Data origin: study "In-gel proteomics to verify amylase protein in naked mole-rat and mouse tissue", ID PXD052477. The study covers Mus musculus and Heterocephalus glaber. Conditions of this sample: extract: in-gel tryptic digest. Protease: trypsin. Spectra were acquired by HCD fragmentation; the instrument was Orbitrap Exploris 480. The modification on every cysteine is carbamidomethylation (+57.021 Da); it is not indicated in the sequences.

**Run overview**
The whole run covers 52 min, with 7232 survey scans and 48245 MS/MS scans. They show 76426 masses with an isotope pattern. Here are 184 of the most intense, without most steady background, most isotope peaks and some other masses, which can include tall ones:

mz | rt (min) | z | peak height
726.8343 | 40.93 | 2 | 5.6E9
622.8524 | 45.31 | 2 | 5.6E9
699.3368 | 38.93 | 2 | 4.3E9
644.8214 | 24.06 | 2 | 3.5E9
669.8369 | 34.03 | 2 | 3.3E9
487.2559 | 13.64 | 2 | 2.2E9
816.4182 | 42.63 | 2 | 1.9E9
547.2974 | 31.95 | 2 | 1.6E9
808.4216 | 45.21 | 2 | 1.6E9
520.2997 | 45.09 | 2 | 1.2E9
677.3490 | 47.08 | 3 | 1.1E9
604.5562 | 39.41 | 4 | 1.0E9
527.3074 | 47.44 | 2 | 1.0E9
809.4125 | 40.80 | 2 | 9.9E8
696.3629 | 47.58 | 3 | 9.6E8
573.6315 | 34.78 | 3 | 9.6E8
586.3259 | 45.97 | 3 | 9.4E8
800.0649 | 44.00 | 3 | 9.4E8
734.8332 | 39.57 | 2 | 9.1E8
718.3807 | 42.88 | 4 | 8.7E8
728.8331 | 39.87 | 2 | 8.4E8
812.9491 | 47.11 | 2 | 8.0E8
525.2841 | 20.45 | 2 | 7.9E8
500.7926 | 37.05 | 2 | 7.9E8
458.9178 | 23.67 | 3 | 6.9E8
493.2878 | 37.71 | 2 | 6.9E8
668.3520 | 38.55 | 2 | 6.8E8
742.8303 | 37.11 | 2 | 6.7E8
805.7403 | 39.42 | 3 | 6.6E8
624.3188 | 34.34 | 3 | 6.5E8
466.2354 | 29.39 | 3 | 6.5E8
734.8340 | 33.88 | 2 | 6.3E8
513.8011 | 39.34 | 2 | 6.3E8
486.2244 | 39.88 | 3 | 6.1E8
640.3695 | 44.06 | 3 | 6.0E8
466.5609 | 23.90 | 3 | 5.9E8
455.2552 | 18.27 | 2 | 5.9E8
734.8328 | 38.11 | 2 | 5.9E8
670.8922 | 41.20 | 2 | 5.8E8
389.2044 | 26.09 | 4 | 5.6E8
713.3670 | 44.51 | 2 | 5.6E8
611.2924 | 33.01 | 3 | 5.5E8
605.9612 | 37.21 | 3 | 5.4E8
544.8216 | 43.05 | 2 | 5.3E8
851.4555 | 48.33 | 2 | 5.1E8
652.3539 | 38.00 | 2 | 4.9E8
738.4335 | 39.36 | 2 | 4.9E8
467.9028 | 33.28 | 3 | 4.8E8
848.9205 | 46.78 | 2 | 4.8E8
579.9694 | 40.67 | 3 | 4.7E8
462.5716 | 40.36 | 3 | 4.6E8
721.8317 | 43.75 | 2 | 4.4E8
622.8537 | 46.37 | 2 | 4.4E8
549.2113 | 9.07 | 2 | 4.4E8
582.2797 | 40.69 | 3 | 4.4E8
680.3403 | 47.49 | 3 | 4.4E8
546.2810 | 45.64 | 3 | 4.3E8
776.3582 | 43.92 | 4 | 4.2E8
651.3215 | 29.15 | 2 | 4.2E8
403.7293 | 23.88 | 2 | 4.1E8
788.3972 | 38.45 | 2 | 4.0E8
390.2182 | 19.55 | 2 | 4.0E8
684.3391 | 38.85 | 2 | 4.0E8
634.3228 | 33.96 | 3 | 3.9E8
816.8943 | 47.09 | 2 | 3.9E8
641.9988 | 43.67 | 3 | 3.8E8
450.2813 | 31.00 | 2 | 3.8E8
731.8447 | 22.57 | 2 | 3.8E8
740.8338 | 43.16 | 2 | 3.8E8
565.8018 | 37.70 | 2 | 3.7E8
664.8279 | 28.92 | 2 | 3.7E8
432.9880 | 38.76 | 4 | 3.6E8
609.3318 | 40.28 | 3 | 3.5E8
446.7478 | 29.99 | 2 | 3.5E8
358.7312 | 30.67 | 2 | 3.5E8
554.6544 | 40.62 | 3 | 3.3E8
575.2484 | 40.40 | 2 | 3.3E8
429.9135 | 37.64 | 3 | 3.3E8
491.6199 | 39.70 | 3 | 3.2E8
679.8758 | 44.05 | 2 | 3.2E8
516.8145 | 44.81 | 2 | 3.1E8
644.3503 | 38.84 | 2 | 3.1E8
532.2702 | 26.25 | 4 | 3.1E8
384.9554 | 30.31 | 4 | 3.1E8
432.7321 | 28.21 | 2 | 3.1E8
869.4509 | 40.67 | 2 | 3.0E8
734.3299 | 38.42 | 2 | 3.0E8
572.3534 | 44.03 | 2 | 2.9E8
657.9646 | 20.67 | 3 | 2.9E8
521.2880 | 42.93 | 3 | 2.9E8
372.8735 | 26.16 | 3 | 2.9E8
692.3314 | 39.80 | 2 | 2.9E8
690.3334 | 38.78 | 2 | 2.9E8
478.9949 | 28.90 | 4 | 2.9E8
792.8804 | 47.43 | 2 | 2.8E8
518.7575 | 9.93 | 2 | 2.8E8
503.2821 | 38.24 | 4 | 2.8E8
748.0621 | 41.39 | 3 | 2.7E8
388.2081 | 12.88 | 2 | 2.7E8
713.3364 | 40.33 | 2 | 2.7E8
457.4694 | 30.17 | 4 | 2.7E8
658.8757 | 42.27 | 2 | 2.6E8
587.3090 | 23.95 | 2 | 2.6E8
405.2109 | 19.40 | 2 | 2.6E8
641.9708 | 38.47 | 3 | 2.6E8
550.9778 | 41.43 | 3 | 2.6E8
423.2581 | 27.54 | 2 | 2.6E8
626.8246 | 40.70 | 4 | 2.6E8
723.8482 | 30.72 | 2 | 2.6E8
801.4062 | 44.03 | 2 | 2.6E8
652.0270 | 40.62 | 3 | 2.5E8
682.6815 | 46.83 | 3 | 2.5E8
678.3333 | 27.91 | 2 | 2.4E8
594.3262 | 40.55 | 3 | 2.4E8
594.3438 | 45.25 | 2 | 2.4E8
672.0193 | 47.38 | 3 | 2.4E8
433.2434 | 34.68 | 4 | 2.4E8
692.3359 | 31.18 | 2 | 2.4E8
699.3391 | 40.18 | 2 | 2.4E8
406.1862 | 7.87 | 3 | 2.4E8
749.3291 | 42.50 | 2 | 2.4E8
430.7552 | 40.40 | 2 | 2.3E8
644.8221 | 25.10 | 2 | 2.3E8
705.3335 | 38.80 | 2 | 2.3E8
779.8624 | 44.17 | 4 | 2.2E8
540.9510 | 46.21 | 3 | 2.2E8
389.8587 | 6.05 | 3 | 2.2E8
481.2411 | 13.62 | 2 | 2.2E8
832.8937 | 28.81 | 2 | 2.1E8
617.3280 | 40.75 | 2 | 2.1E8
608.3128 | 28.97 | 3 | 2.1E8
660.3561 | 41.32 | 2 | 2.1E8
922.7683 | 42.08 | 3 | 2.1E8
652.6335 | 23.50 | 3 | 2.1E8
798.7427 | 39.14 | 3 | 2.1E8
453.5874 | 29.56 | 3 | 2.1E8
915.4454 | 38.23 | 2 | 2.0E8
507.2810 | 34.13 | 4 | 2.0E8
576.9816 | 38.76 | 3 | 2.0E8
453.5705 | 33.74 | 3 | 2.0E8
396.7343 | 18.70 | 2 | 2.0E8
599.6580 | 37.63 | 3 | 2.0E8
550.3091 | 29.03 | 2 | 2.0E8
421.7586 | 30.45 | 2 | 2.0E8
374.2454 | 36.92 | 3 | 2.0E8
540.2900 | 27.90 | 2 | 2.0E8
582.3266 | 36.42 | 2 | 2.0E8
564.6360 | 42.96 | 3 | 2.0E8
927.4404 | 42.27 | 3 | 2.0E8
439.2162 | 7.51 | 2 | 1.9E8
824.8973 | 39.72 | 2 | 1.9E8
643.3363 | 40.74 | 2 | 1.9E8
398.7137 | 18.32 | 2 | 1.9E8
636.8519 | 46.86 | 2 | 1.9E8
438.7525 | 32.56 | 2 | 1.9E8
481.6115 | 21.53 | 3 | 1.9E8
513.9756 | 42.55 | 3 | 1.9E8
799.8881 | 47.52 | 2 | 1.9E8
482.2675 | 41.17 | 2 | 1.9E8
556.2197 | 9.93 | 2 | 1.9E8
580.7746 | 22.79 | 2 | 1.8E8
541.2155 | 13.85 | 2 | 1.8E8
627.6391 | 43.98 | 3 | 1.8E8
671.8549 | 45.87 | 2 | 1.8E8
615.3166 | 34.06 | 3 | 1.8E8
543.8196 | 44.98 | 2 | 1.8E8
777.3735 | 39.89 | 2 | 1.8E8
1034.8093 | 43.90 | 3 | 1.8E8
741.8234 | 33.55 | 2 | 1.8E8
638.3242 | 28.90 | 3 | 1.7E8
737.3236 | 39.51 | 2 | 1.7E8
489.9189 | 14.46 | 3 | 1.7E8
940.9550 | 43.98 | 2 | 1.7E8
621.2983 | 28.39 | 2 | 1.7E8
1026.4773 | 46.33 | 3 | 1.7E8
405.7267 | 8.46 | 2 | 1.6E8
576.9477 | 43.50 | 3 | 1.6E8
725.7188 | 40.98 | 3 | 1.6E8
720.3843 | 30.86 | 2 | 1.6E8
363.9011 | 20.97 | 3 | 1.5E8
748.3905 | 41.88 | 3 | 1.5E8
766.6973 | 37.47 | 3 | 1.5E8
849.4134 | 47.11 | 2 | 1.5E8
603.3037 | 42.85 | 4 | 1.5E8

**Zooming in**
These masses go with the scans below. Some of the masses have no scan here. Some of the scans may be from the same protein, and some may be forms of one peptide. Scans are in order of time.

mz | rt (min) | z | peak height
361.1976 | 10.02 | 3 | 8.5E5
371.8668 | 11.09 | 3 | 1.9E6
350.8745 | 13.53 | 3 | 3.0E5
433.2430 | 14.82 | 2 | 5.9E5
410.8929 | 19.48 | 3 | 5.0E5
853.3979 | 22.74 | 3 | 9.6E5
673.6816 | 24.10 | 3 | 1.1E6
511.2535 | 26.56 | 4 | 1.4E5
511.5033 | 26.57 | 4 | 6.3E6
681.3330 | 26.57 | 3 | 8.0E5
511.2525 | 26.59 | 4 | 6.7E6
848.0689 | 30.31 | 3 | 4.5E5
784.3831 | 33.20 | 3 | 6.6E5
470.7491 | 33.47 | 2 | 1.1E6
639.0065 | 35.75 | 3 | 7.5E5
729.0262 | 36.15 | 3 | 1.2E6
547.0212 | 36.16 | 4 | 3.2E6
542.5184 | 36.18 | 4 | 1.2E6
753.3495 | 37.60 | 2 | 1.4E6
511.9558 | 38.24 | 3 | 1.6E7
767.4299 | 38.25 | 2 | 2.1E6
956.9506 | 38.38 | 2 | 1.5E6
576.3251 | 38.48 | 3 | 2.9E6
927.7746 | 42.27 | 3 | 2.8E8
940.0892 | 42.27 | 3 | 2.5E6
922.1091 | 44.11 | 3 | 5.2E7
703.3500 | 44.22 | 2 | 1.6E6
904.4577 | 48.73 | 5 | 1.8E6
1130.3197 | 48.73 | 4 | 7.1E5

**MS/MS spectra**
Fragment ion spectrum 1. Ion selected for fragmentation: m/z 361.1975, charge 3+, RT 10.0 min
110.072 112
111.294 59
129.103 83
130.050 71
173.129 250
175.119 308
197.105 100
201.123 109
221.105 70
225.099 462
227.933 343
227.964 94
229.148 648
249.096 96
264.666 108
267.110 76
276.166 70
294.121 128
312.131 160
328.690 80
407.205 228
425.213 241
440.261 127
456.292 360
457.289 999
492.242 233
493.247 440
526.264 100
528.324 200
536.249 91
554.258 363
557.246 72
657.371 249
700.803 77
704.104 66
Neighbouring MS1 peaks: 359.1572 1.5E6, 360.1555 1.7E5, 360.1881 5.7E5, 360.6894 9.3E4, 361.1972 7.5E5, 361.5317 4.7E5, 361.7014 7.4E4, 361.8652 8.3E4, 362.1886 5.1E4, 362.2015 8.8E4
Call: SHSLEAPGKR - confident
From: Disks large-associated protein 3 (Dlgap3, Q6PFD5, Mus musculus)
Assigned peaks: 175.119 [y1]; 457.289 [y4]; 229.148 [y4^2+]; 528.324 [y5]; 264.666 [y5^2+]; 657.371 [y6]; 225.099 [b2]; 312.131 [b3]; 425.213 [b4]; 554.258 [b5]; 440.261 [y4-17]; 294.121 [b3-18]; 407.205 [b4-18]; 536.249 [b5-18]; 197.105 [a2]; 526.264 [a5]; 173.129 [int(SL-28)]; 201.123 [int(SL)]; 110.072 [immonium H]

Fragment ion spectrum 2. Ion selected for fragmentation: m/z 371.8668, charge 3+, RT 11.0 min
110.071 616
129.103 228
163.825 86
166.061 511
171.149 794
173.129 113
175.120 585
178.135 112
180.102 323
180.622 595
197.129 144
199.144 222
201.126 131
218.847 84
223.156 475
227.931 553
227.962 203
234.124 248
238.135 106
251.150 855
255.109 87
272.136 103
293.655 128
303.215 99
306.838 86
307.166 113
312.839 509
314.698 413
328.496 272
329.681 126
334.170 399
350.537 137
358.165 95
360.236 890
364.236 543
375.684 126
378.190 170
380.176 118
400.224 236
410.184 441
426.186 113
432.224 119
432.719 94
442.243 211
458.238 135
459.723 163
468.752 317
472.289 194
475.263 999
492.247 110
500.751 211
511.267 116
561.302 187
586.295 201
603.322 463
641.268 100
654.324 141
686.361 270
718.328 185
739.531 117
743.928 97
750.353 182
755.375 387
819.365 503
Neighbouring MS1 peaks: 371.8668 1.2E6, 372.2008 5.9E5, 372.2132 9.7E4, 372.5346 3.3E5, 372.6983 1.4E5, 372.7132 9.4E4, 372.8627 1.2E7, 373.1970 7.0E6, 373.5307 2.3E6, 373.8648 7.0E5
Call: IHLM[+15.9949]QN[+0.9840]GKR - confident
From: Synaptotagmin-1 (Syt1, P46096, Mus musculus) (or a close relative)
Assigned peaks: 175.120 [y1]; 303.215 [y2]; 360.236 [y3]; 180.622 [y3^2+]; 475.263 [y4]; 238.135 [y4^2+]; 603.322 [y5]; 750.353 [y6]; 375.684 [y6^2+]; 432.224 [y7^2+]; 500.751 [y8^2+]; 334.170 [y8^3+]; 251.150 [b2]; 364.236 [b3]; 511.267 [b4]; 458.238 [y4-17]; 586.295 [y5-17]; 293.655 [y5-17^2+]; 686.361 [y6-64]; 400.224 [y7-64^2+]; 468.752 [y8-64^2+]; 492.247 [y8-17^2+]; 223.156 [a2]; 110.071 [immonium H]

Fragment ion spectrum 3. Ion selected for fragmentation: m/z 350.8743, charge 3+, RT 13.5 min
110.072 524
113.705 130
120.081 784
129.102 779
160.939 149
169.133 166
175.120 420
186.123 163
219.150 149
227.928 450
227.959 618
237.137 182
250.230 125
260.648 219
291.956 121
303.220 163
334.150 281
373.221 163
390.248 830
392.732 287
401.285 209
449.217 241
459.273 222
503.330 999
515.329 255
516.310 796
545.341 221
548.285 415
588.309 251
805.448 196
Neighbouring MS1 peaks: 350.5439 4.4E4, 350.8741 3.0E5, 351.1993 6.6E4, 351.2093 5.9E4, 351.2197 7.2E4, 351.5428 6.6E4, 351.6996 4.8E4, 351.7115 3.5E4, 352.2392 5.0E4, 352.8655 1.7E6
Call: HVDPVISKR - confident
From: Ensconsin (Map7, O88735, Mus musculus)
Assigned peaks: 175.120 [y1]; 303.220 [y2]; 390.248 [y3]; 503.330 [y4]; 237.137 [b2]; 449.217 [b4]; 548.285 [b5]; 373.221 [y3-17]; 334.150 [b3-18]; 110.072 [immonium H]

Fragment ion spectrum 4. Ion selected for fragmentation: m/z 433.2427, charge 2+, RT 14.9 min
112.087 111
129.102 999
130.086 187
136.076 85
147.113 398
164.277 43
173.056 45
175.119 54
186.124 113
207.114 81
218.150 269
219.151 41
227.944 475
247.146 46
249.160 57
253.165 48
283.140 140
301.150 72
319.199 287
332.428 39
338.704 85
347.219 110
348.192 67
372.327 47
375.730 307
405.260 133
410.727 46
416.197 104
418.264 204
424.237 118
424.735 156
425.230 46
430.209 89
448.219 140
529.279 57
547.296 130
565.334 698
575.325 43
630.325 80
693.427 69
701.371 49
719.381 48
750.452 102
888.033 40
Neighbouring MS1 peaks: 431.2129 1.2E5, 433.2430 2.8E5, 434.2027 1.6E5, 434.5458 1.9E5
Call: unassigned

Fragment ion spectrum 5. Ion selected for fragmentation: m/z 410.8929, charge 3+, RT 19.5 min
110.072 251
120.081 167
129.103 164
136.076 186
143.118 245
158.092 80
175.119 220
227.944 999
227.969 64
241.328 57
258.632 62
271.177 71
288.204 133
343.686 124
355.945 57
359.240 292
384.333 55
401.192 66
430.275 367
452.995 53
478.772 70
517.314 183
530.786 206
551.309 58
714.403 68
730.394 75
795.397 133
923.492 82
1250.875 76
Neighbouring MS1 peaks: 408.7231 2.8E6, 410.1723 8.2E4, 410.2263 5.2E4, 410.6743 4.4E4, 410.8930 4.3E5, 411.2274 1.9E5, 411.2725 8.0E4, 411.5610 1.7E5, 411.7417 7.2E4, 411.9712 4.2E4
Call: GLHKDYSAALR - confident
From: Protein tweety homolog (Ttyh1, A0AAX6RYG1, Heterocephalus glaber)
Assigned peaks: 175.119 [y1]; 288.204 [y2]; 359.240 [y3]; 430.275 [y4]; 517.314 [y5]; 795.397 [y7]; 923.492 [y8]; 530.786 [y9^2+]; 401.192 [b7^2+]; 158.092 [y1-17]; 271.177 [y2-17]; 143.118 [a2]; 110.072 [immonium H]; 136.076 [immonium Y]

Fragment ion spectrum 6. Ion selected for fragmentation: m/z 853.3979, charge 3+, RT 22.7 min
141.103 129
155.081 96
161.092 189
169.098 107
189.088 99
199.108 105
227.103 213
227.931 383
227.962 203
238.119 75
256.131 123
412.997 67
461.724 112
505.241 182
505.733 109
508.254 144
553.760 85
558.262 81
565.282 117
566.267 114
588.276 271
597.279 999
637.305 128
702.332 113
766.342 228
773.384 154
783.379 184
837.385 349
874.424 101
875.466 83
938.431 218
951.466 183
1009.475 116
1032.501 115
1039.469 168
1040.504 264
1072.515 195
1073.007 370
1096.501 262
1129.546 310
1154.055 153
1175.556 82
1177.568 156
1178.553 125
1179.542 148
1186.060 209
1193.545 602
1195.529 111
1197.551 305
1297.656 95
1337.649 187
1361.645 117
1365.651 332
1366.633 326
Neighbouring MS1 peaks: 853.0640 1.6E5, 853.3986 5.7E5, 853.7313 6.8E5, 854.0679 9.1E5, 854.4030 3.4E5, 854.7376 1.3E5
Call: TSPEPQRENASPAPGTTAEEVM[+15.9949]SR - fairly confident
From: Large proline-rich protein BAG6 (Bag6, A0AAX6PA12, Heterocephalus glaber)
Assigned peaks: 508.254 [y4]; 637.305 [y5]; 766.342 [y6]; 837.385 [y7]; 938.431 [y8]; 1096.501 [y10]; 1193.545 [y11]; 597.279 [y11^2+]; 1361.645 [y13]; 1072.515 [y20^2+]; 189.088 [b2]; 1039.469 [b9]; 1197.551 [b11]; 1365.651 [b13]; 773.384 [y7-64]; 1032.501 [y10-64]; 1175.556 [y11-18]; 565.282 [y11-64^2+]; 588.276 [y11-18^2+]; 1179.542 [b11-18]; 161.092 [a2]; 1337.649 [a13]; 141.103 [int(PA-28)]; 155.081 [int(PG)]; 169.098 [int(PA)]; 199.108 [int(PE-28)]; 227.103 [int(PE)]; 238.119 [int(ASP-18)]; 256.131 [int(ASP)]

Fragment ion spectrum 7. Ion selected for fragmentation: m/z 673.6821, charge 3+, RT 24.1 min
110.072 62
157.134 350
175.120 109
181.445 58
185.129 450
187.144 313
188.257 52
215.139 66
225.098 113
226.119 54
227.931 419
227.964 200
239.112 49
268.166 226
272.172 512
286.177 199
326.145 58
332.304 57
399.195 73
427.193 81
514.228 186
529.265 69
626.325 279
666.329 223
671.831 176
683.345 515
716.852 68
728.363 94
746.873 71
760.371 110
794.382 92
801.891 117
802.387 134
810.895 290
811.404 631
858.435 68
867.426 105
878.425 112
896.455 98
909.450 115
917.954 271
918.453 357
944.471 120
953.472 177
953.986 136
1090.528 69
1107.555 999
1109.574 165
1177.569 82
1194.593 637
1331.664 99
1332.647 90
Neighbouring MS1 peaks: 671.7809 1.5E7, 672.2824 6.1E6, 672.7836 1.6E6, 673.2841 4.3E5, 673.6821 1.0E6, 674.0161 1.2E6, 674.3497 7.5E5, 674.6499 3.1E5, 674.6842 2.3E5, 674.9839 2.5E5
Call: IATITSTHSPAQQGPQEPR - confident
From: Membrane-associated guanylate kinase, WW and PDZ domain-containing protein 1 (Magi1, A0AAX6QRG4, Heterocephalus glaber)
Assigned peaks: 175.120 [y1]; 272.172 [y2]; 529.265 [y4]; 626.325 [y5]; 683.345 [y6]; 811.404 [y7]; 1107.555 [y10]; 1194.593 [y11]; 1331.664 [y12]; 666.329 [y12^2+]; 716.852 [y13^2+]; 760.371 [y14^2+]; 810.895 [y15^2+]; 867.426 [y16^2+]; 917.954 [y17^2+]; 953.472 [y18^2+]; 185.129 [b2]; 286.177 [b3]; 794.382 [y7-17]; 1090.528 [y10-17]; 1177.569 [y11-17]; 801.891 [y15-18^2+]; 802.387 [y15-17^2+]; 858.435 [y16-18^2+]; 909.450 [y17-17^2+]; 944.471 [y18-18^2+]; 268.166 [b3-18]; 157.134 [a2]; 187.144 [int(TI-28)]; 215.139 [int(TI)]; 225.098 [int(HS)]; 226.119 [int(PQ)]; 326.145 [int(STH)]; 427.193 [int(TSTH)]; 110.072 [immonium H]; 918.453 [y17^2+ M+1]

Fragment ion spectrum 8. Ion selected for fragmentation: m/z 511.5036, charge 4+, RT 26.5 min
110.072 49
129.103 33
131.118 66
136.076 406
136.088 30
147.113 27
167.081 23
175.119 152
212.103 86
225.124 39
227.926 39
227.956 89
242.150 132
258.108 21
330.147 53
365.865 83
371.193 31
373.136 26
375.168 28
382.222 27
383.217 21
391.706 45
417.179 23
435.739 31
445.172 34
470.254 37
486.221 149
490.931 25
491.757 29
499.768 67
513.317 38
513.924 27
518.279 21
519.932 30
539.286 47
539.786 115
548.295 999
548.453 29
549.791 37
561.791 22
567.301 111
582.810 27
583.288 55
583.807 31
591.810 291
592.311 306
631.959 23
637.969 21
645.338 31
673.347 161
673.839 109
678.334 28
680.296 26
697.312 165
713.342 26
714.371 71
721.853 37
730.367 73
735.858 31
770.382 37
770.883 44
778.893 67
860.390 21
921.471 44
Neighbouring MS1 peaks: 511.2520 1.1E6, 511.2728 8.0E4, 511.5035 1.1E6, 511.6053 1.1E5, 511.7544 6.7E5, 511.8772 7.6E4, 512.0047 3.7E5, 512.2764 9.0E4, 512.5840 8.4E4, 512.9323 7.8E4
Call: LQEDPNYSPQRFPSAHR at M+1 - confident
From: Large proline-rich protein BAG6 (Bag6, A0AAX6PA12, Heterocephalus glaber)
Assigned peaks: 175.119 [y1]; 383.217 [y3]; 470.254 [y4]; 567.301 [y5]; 714.371 [y6]; 435.739 [y7^2+]; 499.768 [y8^2+]; 548.295 [y9^2+]; 365.865 [y9^3+]; 591.810 [y10^2+]; 673.347 [y11^2+]; 730.367 [y12^2+]; 778.893 [y13^2+]; 242.150 [b2]; 371.193 [b3]; 486.221 [b4]; 697.312 [b6]; 860.390 [b7]; 539.286 [y9-18^2+]; 539.786 [y9-17^2+]; 582.810 [y10-18^2+]; 721.853 [y12-17^2+]; 770.382 [y13-17^2+]; 225.124 [b2-17]; 680.296 [b6-17]; 212.103 [int(PN)]; 258.108 [int(QE)]; 373.136 [int(QED)]; 375.168 [int(PNY)]; 382.222 [int(PQR)]; 110.072 [immonium H]; 136.076 [immonium Y]; 592.311 [y10^2+ M+1]; 770.883 [y13-17^2+ M+1]

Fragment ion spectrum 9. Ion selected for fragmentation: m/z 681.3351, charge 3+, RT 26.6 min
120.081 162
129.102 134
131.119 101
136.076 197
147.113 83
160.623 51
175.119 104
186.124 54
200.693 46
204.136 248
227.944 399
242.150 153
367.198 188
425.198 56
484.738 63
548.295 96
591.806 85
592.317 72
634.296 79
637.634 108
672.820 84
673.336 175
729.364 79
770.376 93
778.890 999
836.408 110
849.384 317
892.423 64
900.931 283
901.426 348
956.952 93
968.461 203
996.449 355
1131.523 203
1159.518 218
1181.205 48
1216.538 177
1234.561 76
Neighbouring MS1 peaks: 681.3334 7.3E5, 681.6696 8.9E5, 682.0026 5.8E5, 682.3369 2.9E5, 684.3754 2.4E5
Call: LQEDPNYSPQRFPSAHR - fairly confident
From: Large proline-rich protein BAG6 (Bag6, A0AAX6PA12, Heterocephalus glaber)
Assigned peaks: 175.119 [y1]; 548.295 [y9^2+]; 591.806 [y10^2+]; 673.336 [y11^2+]; 778.890 [y13^2+]; 836.408 [y14^2+]; 900.931 [y15^2+]; 242.150 [b2]; 770.376 [y13-17^2+]; 892.423 [y15-17^2+]; 120.081 [immonium F]; 136.076 [immonium Y]; 901.426 [y15^2+ M+1]
Likely also present: ASFRGDTNFYGK, charge 2, m/z 681.83; its peaks: 147.113 [y1]; 204.136 [y2]; 367.198 [y3]; 634.296 [b6]; 849.384 [b8]; 996.449 [b9]; 1159.518 [b10]; 1216.538 [b11]

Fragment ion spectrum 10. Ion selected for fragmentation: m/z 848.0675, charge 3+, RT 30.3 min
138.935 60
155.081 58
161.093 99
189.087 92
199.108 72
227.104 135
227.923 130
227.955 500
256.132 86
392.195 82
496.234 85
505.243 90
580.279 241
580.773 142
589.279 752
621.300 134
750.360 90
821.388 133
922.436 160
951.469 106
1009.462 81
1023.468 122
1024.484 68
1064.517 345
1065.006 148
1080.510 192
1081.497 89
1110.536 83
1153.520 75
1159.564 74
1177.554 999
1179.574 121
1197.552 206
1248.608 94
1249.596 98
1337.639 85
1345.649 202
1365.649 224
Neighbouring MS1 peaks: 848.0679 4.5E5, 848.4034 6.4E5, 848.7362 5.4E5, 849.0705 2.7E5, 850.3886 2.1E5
Relative to scan 6, the neutral mass is about 15.99 Da lighter. Shared peaks include scan 6's b2, b11 and b13. Moved by the same mass: scan 6's y5 to 621.300, y6 to 750.360, y7 to 821.388, y8 to 922.436, y10 to 1080.510.
Call: TSPEPQRENASPAPGTTAEEVMSR - confident
From: Large proline-rich protein BAG6 (Bag6, A0AAX6PA12, Heterocephalus glaber)
Assigned peaks: 621.300 [y5]; 750.360 [y6]; 821.388 [y7]; 922.436 [y8]; 1023.468 [y9]; 1080.510 [y10]; 1177.554 [y11]; 589.279 [y11^2+]; 1248.608 [y12]; 1345.649 [y13]; 1064.517 [y20^2+]; 189.087 [b2]; 1110.536 [b10]; 1197.552 [b11]; 1365.649 [b13]; 1159.564 [y11-18]; 580.279 [y11-18^2+]; 580.773 [y11-17^2+]; 161.093 [a2]; 155.081 [int(PG)]; 199.108 [int(PE-28)]; 227.104 [int(PE)]; 256.132 [int(ASP)]

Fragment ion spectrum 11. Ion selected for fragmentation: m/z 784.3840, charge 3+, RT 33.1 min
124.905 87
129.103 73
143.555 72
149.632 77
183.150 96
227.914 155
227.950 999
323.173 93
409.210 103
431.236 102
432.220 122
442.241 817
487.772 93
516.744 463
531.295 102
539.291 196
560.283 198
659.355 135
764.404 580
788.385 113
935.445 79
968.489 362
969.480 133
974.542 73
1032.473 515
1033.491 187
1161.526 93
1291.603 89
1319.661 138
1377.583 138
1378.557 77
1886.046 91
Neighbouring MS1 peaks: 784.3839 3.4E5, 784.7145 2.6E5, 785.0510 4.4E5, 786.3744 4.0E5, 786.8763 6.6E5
Call: RIGDPPQPLSEEPM[+15.9949]EVQGAER - confident
From: Large proline-rich protein BAG6 (Bag6, A0AAX6PA12, Heterocephalus glaber)
Assigned peaks: 432.220 [y4]; 560.283 [y5]; 659.355 [y6]; 788.385 [y7]; 1032.473 [y9]; 516.744 [y9^2+]; 1161.526 [y10]; 1377.583 [y12]; 442.241 [b4]; 539.291 [b5]; 764.404 [b7]; 431.236 [b8^2+]; 974.542 [b9]; 487.772 [b9^2+]; 531.295 [b10^2+]; 1319.661 [b12]; 323.173 [int(PPQ)]

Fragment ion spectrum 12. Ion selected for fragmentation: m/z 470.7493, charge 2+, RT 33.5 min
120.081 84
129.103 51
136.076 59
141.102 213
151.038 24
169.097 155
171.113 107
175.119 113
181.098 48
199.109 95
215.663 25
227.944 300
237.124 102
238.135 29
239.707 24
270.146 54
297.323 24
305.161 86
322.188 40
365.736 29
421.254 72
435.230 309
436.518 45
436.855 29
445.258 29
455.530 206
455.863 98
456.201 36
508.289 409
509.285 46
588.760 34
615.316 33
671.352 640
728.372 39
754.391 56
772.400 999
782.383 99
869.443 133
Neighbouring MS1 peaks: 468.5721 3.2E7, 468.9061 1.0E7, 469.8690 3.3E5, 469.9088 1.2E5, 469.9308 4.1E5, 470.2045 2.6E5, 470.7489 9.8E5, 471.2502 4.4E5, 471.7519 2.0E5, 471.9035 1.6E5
Call: APTYSVFR - confident
From: Disks large-associated protein 3 (Dlgap3, Q6PFD5, Mus musculus)
Assigned peaks: 175.119 [y1]; 322.188 [y2]; 421.254 [y3]; 508.289 [y4]; 671.352 [y5]; 772.400 [y6]; 435.230 [y7^2+]; 169.097 [b2]; 270.146 [b3]; 305.161 [y2-17]; 754.391 [y6-18]; 141.102 [a2]; 171.113 [int(PT-28)]; 181.098 [int(PT-18)]; 199.109 [int(PT)]; 120.081 [immonium F]; 136.076 [immonium Y]

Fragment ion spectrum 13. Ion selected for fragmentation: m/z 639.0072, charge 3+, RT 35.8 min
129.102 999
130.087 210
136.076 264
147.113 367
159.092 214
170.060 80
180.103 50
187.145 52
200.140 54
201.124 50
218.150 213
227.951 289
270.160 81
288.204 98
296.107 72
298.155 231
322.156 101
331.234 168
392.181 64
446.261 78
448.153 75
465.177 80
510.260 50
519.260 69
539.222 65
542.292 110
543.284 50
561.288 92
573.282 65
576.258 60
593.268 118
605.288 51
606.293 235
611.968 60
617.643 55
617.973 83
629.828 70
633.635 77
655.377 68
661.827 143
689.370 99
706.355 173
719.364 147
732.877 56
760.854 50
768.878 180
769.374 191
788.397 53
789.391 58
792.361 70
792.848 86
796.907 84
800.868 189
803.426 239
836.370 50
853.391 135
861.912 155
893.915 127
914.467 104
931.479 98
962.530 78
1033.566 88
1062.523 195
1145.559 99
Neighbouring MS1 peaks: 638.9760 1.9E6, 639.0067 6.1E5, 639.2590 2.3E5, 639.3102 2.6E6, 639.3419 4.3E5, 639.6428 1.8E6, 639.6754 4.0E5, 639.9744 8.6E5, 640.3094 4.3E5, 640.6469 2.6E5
Call: VKPQPPLSDAYLSGM[+15.9949]PAK - fairly confident
From: Large proline-rich protein BAG6 (Bag6, A0AAX6PA12, Heterocephalus glaber)
Assigned peaks: 147.113 [y1]; 218.150 [y2]; 519.260 [y5]; 606.293 [y6]; 962.530 [b9]; 1033.566 [b10]; 129.102 [y1-18]; 130.087 [y1-17]; 200.140 [y2-18]; 201.124 [y2-17]; 542.292 [y6-64]; 655.377 [y7-64]; 510.260 [int(PPLSD)]; 136.076 [immonium Y]
Likely also present: KWYDLM[+15.9949]MQNKDDLAK, charge 3, m/z 638.98; its peaks: 331.234 [y3]; 446.261 [y4]; 561.288 [y5]; 593.268 [b4]; 706.355 [b5]; 803.426 [y7]; 853.391 [b6]; 1062.523 [y9]

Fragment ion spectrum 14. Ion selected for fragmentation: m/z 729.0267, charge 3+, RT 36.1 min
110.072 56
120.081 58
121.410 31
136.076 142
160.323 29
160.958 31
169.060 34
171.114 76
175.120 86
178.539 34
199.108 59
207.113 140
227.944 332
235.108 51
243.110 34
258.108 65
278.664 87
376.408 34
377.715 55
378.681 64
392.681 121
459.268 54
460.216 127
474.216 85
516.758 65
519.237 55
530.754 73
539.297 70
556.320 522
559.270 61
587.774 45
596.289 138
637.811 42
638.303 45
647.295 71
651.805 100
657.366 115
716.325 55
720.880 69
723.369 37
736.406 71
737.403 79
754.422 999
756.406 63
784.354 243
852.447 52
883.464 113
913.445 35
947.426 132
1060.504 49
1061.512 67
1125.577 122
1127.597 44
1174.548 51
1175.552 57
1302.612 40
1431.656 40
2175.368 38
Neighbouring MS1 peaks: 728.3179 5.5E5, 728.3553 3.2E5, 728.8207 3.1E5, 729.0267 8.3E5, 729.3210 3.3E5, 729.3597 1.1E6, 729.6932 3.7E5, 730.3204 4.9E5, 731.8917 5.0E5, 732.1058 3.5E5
Call: SFFHQHYLGGQEPTPGNIR - confident
From: Large proline-rich protein BAG6 (Bag6, A0AAX6PA12, Heterocephalus glaber)
Assigned peaks: 175.120 [y1]; 459.268 [y4]; 556.320 [y5]; 278.664 [y5^2+]; 657.366 [y6]; 754.422 [y7]; 377.715 [y7^2+]; 883.464 [y8]; 1125.577 [y11]; 235.108 [b2]; 519.237 [b4]; 647.295 [b5]; 784.354 [b6]; 392.681 [b6^2+]; 947.426 [b7]; 474.216 [b7^2+]; 1060.504 [b8]; 530.754 [b8^2+]; 559.270 [b9^2+]; 1174.548 [b10]; 587.774 [b10^2+]; 1302.612 [b11]; 651.805 [b11^2+]; 1431.656 [b12]; 716.325 [b12^2+]; 539.297 [y5-17]; 736.406 [y7-18]; 737.403 [y7-17]; 207.113 [a2]; 171.114 [int(LG)]; 199.108 [int(PT)]; 243.110 [int(GGQ)]; 258.108 [int(QE)]; 110.072 [immonium H]; 120.081 [immonium F]; 136.076 [immonium Y]; 1175.552 [b10 M+1]

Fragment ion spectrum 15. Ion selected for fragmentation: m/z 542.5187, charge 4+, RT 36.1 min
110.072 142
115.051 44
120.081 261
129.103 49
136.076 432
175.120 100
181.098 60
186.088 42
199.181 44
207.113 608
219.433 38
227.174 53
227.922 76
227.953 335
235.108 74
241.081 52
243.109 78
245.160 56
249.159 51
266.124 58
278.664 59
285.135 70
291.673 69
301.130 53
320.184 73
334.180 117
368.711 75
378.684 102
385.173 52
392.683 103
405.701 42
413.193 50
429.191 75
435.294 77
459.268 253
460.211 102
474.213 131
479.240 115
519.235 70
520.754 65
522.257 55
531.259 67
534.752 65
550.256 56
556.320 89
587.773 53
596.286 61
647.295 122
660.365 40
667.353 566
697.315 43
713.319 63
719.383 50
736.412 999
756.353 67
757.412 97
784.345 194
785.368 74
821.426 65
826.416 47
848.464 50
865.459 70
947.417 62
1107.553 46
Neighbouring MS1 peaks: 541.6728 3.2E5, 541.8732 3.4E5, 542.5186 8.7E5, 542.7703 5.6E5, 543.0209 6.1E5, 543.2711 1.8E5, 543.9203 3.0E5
Compared with scan 14, this peptide measures about 18.01 Da lighter. Recurring here: scan 14's b6^2+, b7, b7^2+, b10^2+, y1, y4, y5 and y5^2+. Shifted by that mass, divided by the ion's charge: scan 14's y7 to 736.412, y7^2+ to 368.711, y8 to 865.459, y11 to 1107.553.
Call: SFFHQHYLGGQEPT[-18.0106]PGNIR - fairly confident
From: Large proline-rich protein BAG6 (Bag6, A0AAX6PA12, Heterocephalus glaber)
Assigned peaks: 175.120 [y1]; 459.268 [y4]; 556.320 [y5]; 278.664 [y5^2+]; 320.184 [y6^2+]; 736.412 [y7]; 368.711 [y7^2+]; 865.459 [y8]; 1107.553 [y11]; 235.108 [b2]; 519.235 [b4]; 647.295 [b5]; 784.345 [b6]; 392.683 [b6^2+]; 947.417 [b7]; 474.213 [b7^2+]; 587.773 [b10^2+]; 719.383 [y7-17]; 550.256 [b9-18^2+]; 207.113 [a2]; 756.353 [a6]; 115.051 [int(GG)]; 181.098 [int(PT[-18.0106])]; 186.088 [int(GQ)]; 243.109 [int(GGQ)]; 266.124 [int(HQ)]; 285.135 [int(FH)]; 301.130 [int(HY)]; 413.193 [int(FHQ)]; 429.191 [int(QHY)]; 110.072 [immonium H]; 120.081 [immonium F]; 136.076 [immonium Y]

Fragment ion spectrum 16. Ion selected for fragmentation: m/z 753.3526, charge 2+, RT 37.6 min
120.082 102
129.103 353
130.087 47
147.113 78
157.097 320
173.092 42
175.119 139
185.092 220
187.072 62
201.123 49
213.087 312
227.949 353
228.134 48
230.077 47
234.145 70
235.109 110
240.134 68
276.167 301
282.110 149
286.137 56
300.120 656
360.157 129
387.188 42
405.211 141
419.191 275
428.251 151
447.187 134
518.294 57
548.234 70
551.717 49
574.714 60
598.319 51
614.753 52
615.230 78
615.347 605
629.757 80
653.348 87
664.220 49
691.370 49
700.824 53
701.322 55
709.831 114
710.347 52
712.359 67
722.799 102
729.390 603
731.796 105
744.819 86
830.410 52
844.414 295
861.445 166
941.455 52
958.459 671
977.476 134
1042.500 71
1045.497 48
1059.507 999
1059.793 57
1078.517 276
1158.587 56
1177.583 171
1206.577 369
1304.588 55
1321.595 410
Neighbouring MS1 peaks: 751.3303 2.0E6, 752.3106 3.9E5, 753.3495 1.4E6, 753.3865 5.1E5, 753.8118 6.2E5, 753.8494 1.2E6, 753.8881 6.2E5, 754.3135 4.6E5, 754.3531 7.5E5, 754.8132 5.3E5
Call: SPDFTNDNPLETR - fairly confident
From: Sodium/potassium-transporting ATPase subunit alpha (ATP1A1, A0A0P6K1S2, Heterocephalus glaber)
Assigned peaks: 175.119 [y1]; 276.167 [y2]; 405.211 [y3]; 518.294 [y4]; 615.347 [y5]; 729.390 [y6]; 844.414 [y7]; 958.459 [y8]; 1059.507 [y9]; 1206.577 [y10]; 1321.595 [y11]; 709.831 [y12^2+]; 185.092 [b2]; 300.120 [b3]; 447.187 [b4]; 548.234 [b5]; 598.319 [y5-17]; 712.359 [y6-17]; 1304.588 [y11-17]; 700.824 [y12-18^2+]; 701.322 [y12-17^2+]; 282.110 [b3-18]; 157.097 [a2]; 419.191 [a4]; 213.087 [int(PD)]; 230.077 [int(ND)]; 360.157 [int(PDF)]; 120.082 [immonium F]

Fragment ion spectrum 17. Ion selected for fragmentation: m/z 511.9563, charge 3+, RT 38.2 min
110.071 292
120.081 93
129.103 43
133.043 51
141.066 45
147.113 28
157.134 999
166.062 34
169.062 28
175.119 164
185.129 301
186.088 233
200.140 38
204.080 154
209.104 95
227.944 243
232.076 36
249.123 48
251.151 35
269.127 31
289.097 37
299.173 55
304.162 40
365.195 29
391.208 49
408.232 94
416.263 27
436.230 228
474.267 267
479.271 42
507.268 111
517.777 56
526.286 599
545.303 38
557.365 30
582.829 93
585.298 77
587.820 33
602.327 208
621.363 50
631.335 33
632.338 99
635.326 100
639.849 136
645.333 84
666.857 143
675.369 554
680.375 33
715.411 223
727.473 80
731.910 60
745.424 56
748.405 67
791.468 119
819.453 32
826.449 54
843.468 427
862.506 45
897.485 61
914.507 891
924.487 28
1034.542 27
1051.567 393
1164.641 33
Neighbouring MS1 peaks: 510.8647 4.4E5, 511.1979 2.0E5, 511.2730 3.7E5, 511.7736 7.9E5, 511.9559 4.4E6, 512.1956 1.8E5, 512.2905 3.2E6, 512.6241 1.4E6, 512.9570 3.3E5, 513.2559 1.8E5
Call: ALANIHAQLQGLER - confident
From: Protein tweety homolog (Ttyh1, A0AAX6RYG1, Heterocephalus glaber)
Assigned peaks: 175.119 [y1]; 304.162 [y2]; 474.267 [y4]; 602.327 [y5]; 715.411 [y6]; 843.468 [y7]; 914.507 [y8]; 1051.567 [y9]; 526.286 [y9^2+]; 1164.641 [y10]; 582.829 [y10^2+]; 639.849 [y11^2+]; 675.369 [y12^2+]; 731.910 [y13^2+]; 185.129 [b2]; 819.453 [b8]; 680.375 [b13^2+]; 585.298 [y5-17]; 826.449 [y7-17]; 897.485 [y8-17]; 1034.542 [y9-17]; 517.777 [y9-17^2+]; 631.335 [y11-17^2+]; 666.857 [y12-17^2+]; 157.134 [a2]; 186.088 [int(AN)]; 209.104 [int(HA)]; 251.151 [int(IH)]; 299.173 [int(LAN)]; 365.195 [int(NIH)]; 436.230 [int(ANIH)]; 110.071 [immonium H]
Likely also present: CAGLLM[+15.9949]TLK, charge 2, m/z 511.77; its peaks: 147.113 [y1]; 232.076 [b2]; 289.097 [b3]; 621.363 [y5]; 791.468 [y7]; 862.506 [y8]

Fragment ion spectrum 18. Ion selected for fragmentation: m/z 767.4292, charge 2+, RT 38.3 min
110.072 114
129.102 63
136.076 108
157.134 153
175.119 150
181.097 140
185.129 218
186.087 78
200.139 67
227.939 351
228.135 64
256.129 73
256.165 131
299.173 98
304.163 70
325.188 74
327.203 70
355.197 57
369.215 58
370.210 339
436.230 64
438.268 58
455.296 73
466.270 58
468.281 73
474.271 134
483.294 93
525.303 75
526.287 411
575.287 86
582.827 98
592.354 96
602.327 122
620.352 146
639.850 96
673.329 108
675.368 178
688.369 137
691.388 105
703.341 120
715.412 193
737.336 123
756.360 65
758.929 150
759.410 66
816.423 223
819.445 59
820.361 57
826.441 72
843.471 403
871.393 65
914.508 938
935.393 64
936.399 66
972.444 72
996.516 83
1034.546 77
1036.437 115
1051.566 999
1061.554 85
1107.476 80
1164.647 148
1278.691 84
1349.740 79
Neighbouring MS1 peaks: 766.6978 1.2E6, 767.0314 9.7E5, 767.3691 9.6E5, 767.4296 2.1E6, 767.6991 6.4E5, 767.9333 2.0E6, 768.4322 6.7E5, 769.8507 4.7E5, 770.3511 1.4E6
The same neutral mass as scan 17, in a different charge state and at about the same time. Shared peaks include scan 17's y7, y8, y9, y9^2+, y10, y10^2+, y11^2+ and y12^2+.
Call: ALANIHAQLQGLER - confident
From: Protein tweety homolog (Ttyh1, A0AAX6RYG1, Heterocephalus glaber)
Assigned peaks: 175.119 [y1]; 304.163 [y2]; 474.271 [y4]; 602.327 [y5]; 715.412 [y6]; 843.471 [y7]; 914.508 [y8]; 1051.566 [y9]; 526.287 [y9^2+]; 1164.647 [y10]; 582.827 [y10^2+]; 1278.691 [y11]; 639.850 [y11^2+]; 1349.740 [y12]; 675.368 [y12^2+]; 185.129 [b2]; 256.165 [b3]; 370.210 [b4]; 483.294 [b5]; 620.352 [b6]; 691.388 [b7]; 819.445 [b8]; 826.441 [y7-17]; 1034.546 [y9-17]; 466.270 [b5-17]; 157.134 [a2]; 455.296 [a5]; 592.354 [a6]; 186.087 [int(AN)]; 200.139 [int(NI-28)]; 228.135 [int(NI)]; 299.173 [int(LAN)]; 436.230 [int(ANIH)]; 110.072 [immonium H]
Likely also present: IPSAVGYQPTLATDM[+15.9949]GTM[+15.9949]QER, charge 3, m/z 766.70; its peaks: 369.215 [b4]; 468.281 [b5]; 525.303 [b6]; 688.369 [b7]; 816.423 [b8]

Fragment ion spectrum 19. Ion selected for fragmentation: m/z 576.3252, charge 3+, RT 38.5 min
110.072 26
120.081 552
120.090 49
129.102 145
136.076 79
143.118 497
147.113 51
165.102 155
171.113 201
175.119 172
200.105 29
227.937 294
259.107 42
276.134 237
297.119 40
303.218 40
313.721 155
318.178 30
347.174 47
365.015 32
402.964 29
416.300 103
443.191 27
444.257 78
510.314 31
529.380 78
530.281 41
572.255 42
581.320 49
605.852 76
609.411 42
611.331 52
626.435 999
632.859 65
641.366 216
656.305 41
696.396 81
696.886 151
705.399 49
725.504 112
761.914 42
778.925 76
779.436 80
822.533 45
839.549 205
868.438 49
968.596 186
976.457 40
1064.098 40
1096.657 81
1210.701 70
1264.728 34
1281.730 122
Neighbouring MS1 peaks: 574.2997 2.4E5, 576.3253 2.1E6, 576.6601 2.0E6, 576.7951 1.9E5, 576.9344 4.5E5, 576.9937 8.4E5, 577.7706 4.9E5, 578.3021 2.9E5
Call: AVFQANQENVPILKR - confident
From: Sodium/potassium-transporting ATPase subunit alpha (ATP1A1, A0A0P6K1S2, Heterocephalus glaber)
Assigned peaks: 175.119 [y1]; 303.218 [y2]; 416.300 [y3]; 529.380 [y4]; 626.435 [y5]; 313.721 [y5^2+]; 725.504 [y6]; 839.549 [y7]; 968.596 [y8]; 1096.657 [y9]; 1210.701 [y10]; 605.852 [y10^2+]; 1281.730 [y11]; 641.366 [y11^2+]; 705.399 [y12^2+]; 778.925 [y13^2+]; 171.113 [b2]; 318.178 [b3]; 609.411 [y5-17]; 822.533 [y7-17]; 632.859 [y11-17^2+]; 696.396 [y12-18^2+]; 696.886 [y12-17^2+]; 143.118 [a2]; 200.105 [int(QA)]; 276.134 [int(FQ)]; 347.174 [int(FQA)]; 443.191 [int(ANQE)]; 120.081 [immonium F]

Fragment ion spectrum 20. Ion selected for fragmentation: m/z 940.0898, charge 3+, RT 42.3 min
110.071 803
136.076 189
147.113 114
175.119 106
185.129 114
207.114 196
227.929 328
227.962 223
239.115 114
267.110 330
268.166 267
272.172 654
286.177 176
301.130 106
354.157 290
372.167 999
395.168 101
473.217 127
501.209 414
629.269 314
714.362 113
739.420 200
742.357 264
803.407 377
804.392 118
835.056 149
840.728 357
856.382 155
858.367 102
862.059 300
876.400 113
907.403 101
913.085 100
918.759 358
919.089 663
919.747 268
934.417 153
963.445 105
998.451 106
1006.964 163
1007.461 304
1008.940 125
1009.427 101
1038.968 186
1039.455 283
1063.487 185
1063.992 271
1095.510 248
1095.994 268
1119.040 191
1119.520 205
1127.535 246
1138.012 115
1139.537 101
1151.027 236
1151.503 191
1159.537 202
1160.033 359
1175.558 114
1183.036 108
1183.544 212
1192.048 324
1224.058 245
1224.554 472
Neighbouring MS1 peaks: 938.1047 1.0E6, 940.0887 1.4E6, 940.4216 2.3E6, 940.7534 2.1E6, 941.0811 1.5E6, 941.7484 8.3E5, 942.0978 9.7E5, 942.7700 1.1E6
Call: AYHEQLTVAEITNACFEPANQM[+15.9949]VK and a calcium ion in place of two protons (+37.947 Da), position not fixed by the fragments - tentative
From: Tubulin alpha-1C chain (Tuba1c, P68373, Mus musculus), if the peptide is right
Assigned peaks: 147.113 [y1]; 803.407 [y7]; 1038.968 [y18^2+]; 1095.510 [y19^2+]; 1159.537 [y20^2+]; 1224.058 [y21^2+]; 862.059 [y22^3+]; 372.167 [b3]; 501.209 [b4]; 629.269 [b5]; 742.357 [b6]; 1175.558 [y10-64]; 1006.964 [y18-64^2+]; 1127.535 [y20-64^2+]; 1151.027 [y20-17^2+]; 1192.048 [y21-64^2+]; 354.157 [b3-18]; 207.114 [a2]; 473.217 [a4]; 714.362 [a6]; 918.759 [precursor-64^3+]; 934.417 [precursor-17^3+]; 395.168 [int(HEQ)]; 110.071 [immonium H]; 136.076 [immonium Y]; 919.089 [precursor-64^3+ M+1]; 1007.461 [y18-64^2+ M+1]; 1160.033 [y20^2+ M+1]; 1224.554 [y21^2+ M+1]

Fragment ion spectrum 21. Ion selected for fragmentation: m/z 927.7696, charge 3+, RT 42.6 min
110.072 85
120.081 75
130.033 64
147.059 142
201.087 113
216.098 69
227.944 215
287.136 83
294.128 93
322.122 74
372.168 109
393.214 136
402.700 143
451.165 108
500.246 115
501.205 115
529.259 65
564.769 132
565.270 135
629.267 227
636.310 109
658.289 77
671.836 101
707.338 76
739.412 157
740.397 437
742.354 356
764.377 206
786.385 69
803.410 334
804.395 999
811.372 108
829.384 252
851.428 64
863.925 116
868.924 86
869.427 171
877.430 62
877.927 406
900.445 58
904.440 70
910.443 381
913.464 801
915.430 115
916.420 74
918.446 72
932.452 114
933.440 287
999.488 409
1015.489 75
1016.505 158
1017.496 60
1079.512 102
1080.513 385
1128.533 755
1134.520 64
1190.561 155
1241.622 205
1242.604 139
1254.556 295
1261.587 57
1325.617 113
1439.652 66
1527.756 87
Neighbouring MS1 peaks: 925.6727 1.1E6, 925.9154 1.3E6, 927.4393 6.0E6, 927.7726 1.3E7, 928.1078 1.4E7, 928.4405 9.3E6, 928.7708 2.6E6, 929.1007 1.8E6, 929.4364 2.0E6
Call: AYHEQLTVAEITNACFEPANQ[+0.9840]M[+15.9949]VK - tentative; alternatively AYHEQLTVAEITNACFEPAN[+0.9840]QM[+15.9949]VK - tentative
The peaks do not settle the modification site.
From: Tubulin alpha-1C chain (Tuba1c, P68373, Mus musculus)
Assigned peaks, assuming the first: 393.214 [y3]; 636.310 [y5]; 707.338 [y6]; 804.395 [y7]; 402.700 [y7^2+]; 933.440 [y8]; 1080.513 [y9]; 372.168 [b3]; 501.205 [b4]; 629.267 [b5]; 742.354 [b6]; 740.397 [y7-64]; 915.430 [y8-18]; 916.420 [y8-17]; 1016.505 [y9-64]; 811.372 [y14-18^2+]; 287.136 [int(TNA)]; 658.289 [int(PANQ[+0.9840]M[+15.9949]V)]; 110.072 [immonium H]; 120.081 [immonium F]

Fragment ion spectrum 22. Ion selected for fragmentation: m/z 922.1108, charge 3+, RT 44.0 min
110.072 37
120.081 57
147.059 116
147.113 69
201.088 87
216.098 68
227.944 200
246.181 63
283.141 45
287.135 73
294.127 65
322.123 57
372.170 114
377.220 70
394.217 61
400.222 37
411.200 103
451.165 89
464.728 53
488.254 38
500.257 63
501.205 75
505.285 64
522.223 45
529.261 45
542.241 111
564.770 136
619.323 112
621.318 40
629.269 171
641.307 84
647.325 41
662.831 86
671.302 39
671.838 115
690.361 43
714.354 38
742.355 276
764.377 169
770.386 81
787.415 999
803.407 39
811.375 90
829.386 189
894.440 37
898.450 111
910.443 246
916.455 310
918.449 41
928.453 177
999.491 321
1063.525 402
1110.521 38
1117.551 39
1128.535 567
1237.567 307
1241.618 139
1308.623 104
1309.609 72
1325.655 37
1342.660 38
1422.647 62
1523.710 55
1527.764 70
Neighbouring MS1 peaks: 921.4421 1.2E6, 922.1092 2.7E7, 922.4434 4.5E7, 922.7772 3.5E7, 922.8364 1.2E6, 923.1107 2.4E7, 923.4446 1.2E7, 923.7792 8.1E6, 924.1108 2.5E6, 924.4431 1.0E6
Call: AYHEQLTVAEITNACFEPANQMVK - confident
From: Tubulin alpha-1C chain (Tuba1c, P68373, Mus musculus)
Assigned peaks: 147.113 [y1]; 246.181 [y2]; 377.220 [y3]; 505.285 [y4]; 619.323 [y5]; 690.361 [y6]; 787.415 [y7]; 916.455 [y8]; 1063.525 [y9]; 372.170 [b3]; 501.205 [b4]; 629.269 [b5]; 742.355 [b6]; 1309.609 [b23^2+]; 488.254 [y4-17]; 770.386 [y7-17]; 898.450 [y8-18]; 714.354 [a6]; 201.088 [int(AE)]; 216.098 [int(TN)]; 283.141 [int(PAN)]; 287.135 [int(TNA)]; 400.222 [int(ITNA)]; 411.200 [int(PANQ)]; 542.241 [int(PANQM)]; 641.307 [int(PANQMV)]; 110.072 [immonium H]; 120.081 [immonium F]

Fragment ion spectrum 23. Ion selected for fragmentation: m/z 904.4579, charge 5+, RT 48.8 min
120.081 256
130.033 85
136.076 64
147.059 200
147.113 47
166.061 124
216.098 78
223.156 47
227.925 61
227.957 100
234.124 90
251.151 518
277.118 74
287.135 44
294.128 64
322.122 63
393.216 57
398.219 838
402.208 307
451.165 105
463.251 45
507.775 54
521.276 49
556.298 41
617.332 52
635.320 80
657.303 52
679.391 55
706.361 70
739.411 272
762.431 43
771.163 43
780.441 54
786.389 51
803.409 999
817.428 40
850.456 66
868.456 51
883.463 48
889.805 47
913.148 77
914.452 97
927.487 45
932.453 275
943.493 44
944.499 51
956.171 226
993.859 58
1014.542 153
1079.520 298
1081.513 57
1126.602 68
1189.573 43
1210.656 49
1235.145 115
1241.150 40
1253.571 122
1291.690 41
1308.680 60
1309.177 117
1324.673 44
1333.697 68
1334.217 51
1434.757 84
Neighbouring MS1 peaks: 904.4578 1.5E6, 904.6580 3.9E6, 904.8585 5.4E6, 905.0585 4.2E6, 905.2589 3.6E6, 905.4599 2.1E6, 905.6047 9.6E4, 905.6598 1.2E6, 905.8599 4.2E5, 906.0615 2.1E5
Call: IHFPLATYAPVISAEKAYHEQLTVAEITNACFEPANQM[+15.9949]VK - fairly confident
From: Tubulin alpha-1C chain (Tuba1c, P68373, Mus musculus)
Assigned peaks: 147.113 [y1]; 393.216 [y3]; 521.276 [y4]; 635.320 [y5]; 706.361 [y6]; 803.409 [y7]; 402.208 [y7^2+]; 932.453 [y8]; 1079.520 [y9]; 251.151 [b2]; 398.219 [b3]; 679.391 [b6]; 780.441 [b7]; 1014.542 [b9]; 507.775 [b9^2+]; 556.298 [b10^2+]; 1210.656 [b11]; 739.411 [y7-64]; 786.389 [y7-17]; 868.456 [y8-64]; 762.431 [b7-18]; 463.251 [b8-18^2+]; 223.156 [a2]; 216.098 [int(TN)]; 277.118 [int(FE)]; 287.135 [int(TNA)]; 617.332 [int(PLATYA)]; 657.303 [int(PANQM[+15.9949]V)]; 120.081 [immonium F]; 136.076 [immonium Y]

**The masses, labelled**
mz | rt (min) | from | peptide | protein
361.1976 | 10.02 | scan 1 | SHSLEAPGKR | Dlgap3
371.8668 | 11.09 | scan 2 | IHLM[+15.9949]QN[+0.9840]GKR | Syt1 (or a close relative)
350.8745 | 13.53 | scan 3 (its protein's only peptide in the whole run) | HVDPVISKR | Map7 (rests on one peptide)
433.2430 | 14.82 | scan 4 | unknown | -
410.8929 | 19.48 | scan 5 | GLHKDYSAALR | Ttyh1
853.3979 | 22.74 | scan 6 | TSPEPQRENASPAPGTTAEEVM[+15.9949]SR | Bag6
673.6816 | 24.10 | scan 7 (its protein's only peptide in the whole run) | IATITSTHSPAQQGPQEPR | Magi1 (rests on one peptide)
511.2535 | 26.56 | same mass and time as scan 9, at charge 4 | LQEDPNYSPQRFPSAHR | Bag6
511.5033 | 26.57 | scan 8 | LQEDPNYSPQRFPSAHR at M+1 | Bag6
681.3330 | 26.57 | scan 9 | LQEDPNYSPQRFPSAHR | Bag6
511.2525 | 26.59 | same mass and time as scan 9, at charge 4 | LQEDPNYSPQRFPSAHR | Bag6
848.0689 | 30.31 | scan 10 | TSPEPQRENASPAPGTTAEEVMSR | Bag6
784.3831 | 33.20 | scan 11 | RIGDPPQPLSEEPM[+15.9949]EVQGAER | Bag6
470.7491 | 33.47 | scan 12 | APTYSVFR | Dlgap3
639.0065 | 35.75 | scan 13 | VKPQPPLSDAYLSGM[+15.9949]PAK | Bag6
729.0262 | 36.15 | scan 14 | SFFHQHYLGGQEPTPGNIR | Bag6
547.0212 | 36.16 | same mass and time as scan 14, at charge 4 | SFFHQHYLGGQEPTPGNIR | Bag6
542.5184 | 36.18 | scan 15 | SFFHQHYLGGQEPT[-18.0106]PGNIR | Bag6
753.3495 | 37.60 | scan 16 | SPDFTNDNPLETR | ATP1A1
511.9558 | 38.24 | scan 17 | ALANIHAQLQGLER | Ttyh1
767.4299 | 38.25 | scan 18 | ALANIHAQLQGLER | Ttyh1
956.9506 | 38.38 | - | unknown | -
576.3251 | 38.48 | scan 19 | AVFQANQENVPILKR | ATP1A1
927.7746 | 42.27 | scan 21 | AYHEQLTVAEITNACFEPANQ[+0.9840]M[+15.9949]VK (site uncertain) | Tuba1c
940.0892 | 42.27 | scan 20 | AYHEQLTVAEITNACFEPANQM[+15.9949]VK with a calcium ion in place of two protons (+37.947 Da) (unlocalised) (only a guess) | Tuba1c, if the peptide is right
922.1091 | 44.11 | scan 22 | AYHEQLTVAEITNACFEPANQMVK | Tuba1c
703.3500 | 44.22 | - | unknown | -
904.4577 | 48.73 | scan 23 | IHFPLATYAPVISAEKAYHEQLTVAEITNACFEPANQM[+15.9949]VK | Tuba1c
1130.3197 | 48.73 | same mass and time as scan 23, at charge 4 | IHFPLATYAPVISAEKAYHEQLTVAEITNACFEPANQM[+15.9949]VK | Tuba1c

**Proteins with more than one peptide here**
- Scans 1 and 12: 2 peptides of Disks large-associated protein 3 (Dlgap3, Q6PFD5, Mus musculus). These scans cover residues 183-192 and 720-727 of its 977 residues.
- Scans 5, 17 and 18: 2 peptides of Protein tweety homolog (Ttyh1, A0AAX6RYG1, Heterocephalus glaber). These scans cover residues 337-350 and 388-398 of its 466 residues.
- Scans 6, 8, 9, 10, 11, 13, 14 and 15: 5 peptides of Large proline-rich protein BAG6 (Bag6, A0AAX6PA12, Heterocephalus glaber). These scans cover residues 814-832, 969-1013, 1059-1076 and 1137-1153 of its 1159 residues.
- Scans 16 and 19: 2 peptides of Sodium/potassium-transporting ATPase subunit alpha (ATP1A1, A0A0P6K1S2, Heterocephalus glaber). These scans cover residues 229-241 and 432-446 of its 1024 residues.
- Scans 21, 22 and 23: 2 peptides of Tubulin alpha-1C chain (Tuba1c, P68373, Mus musculus). These scans cover residues 265-304 of its 449 residues. Scan 20 may belong here too.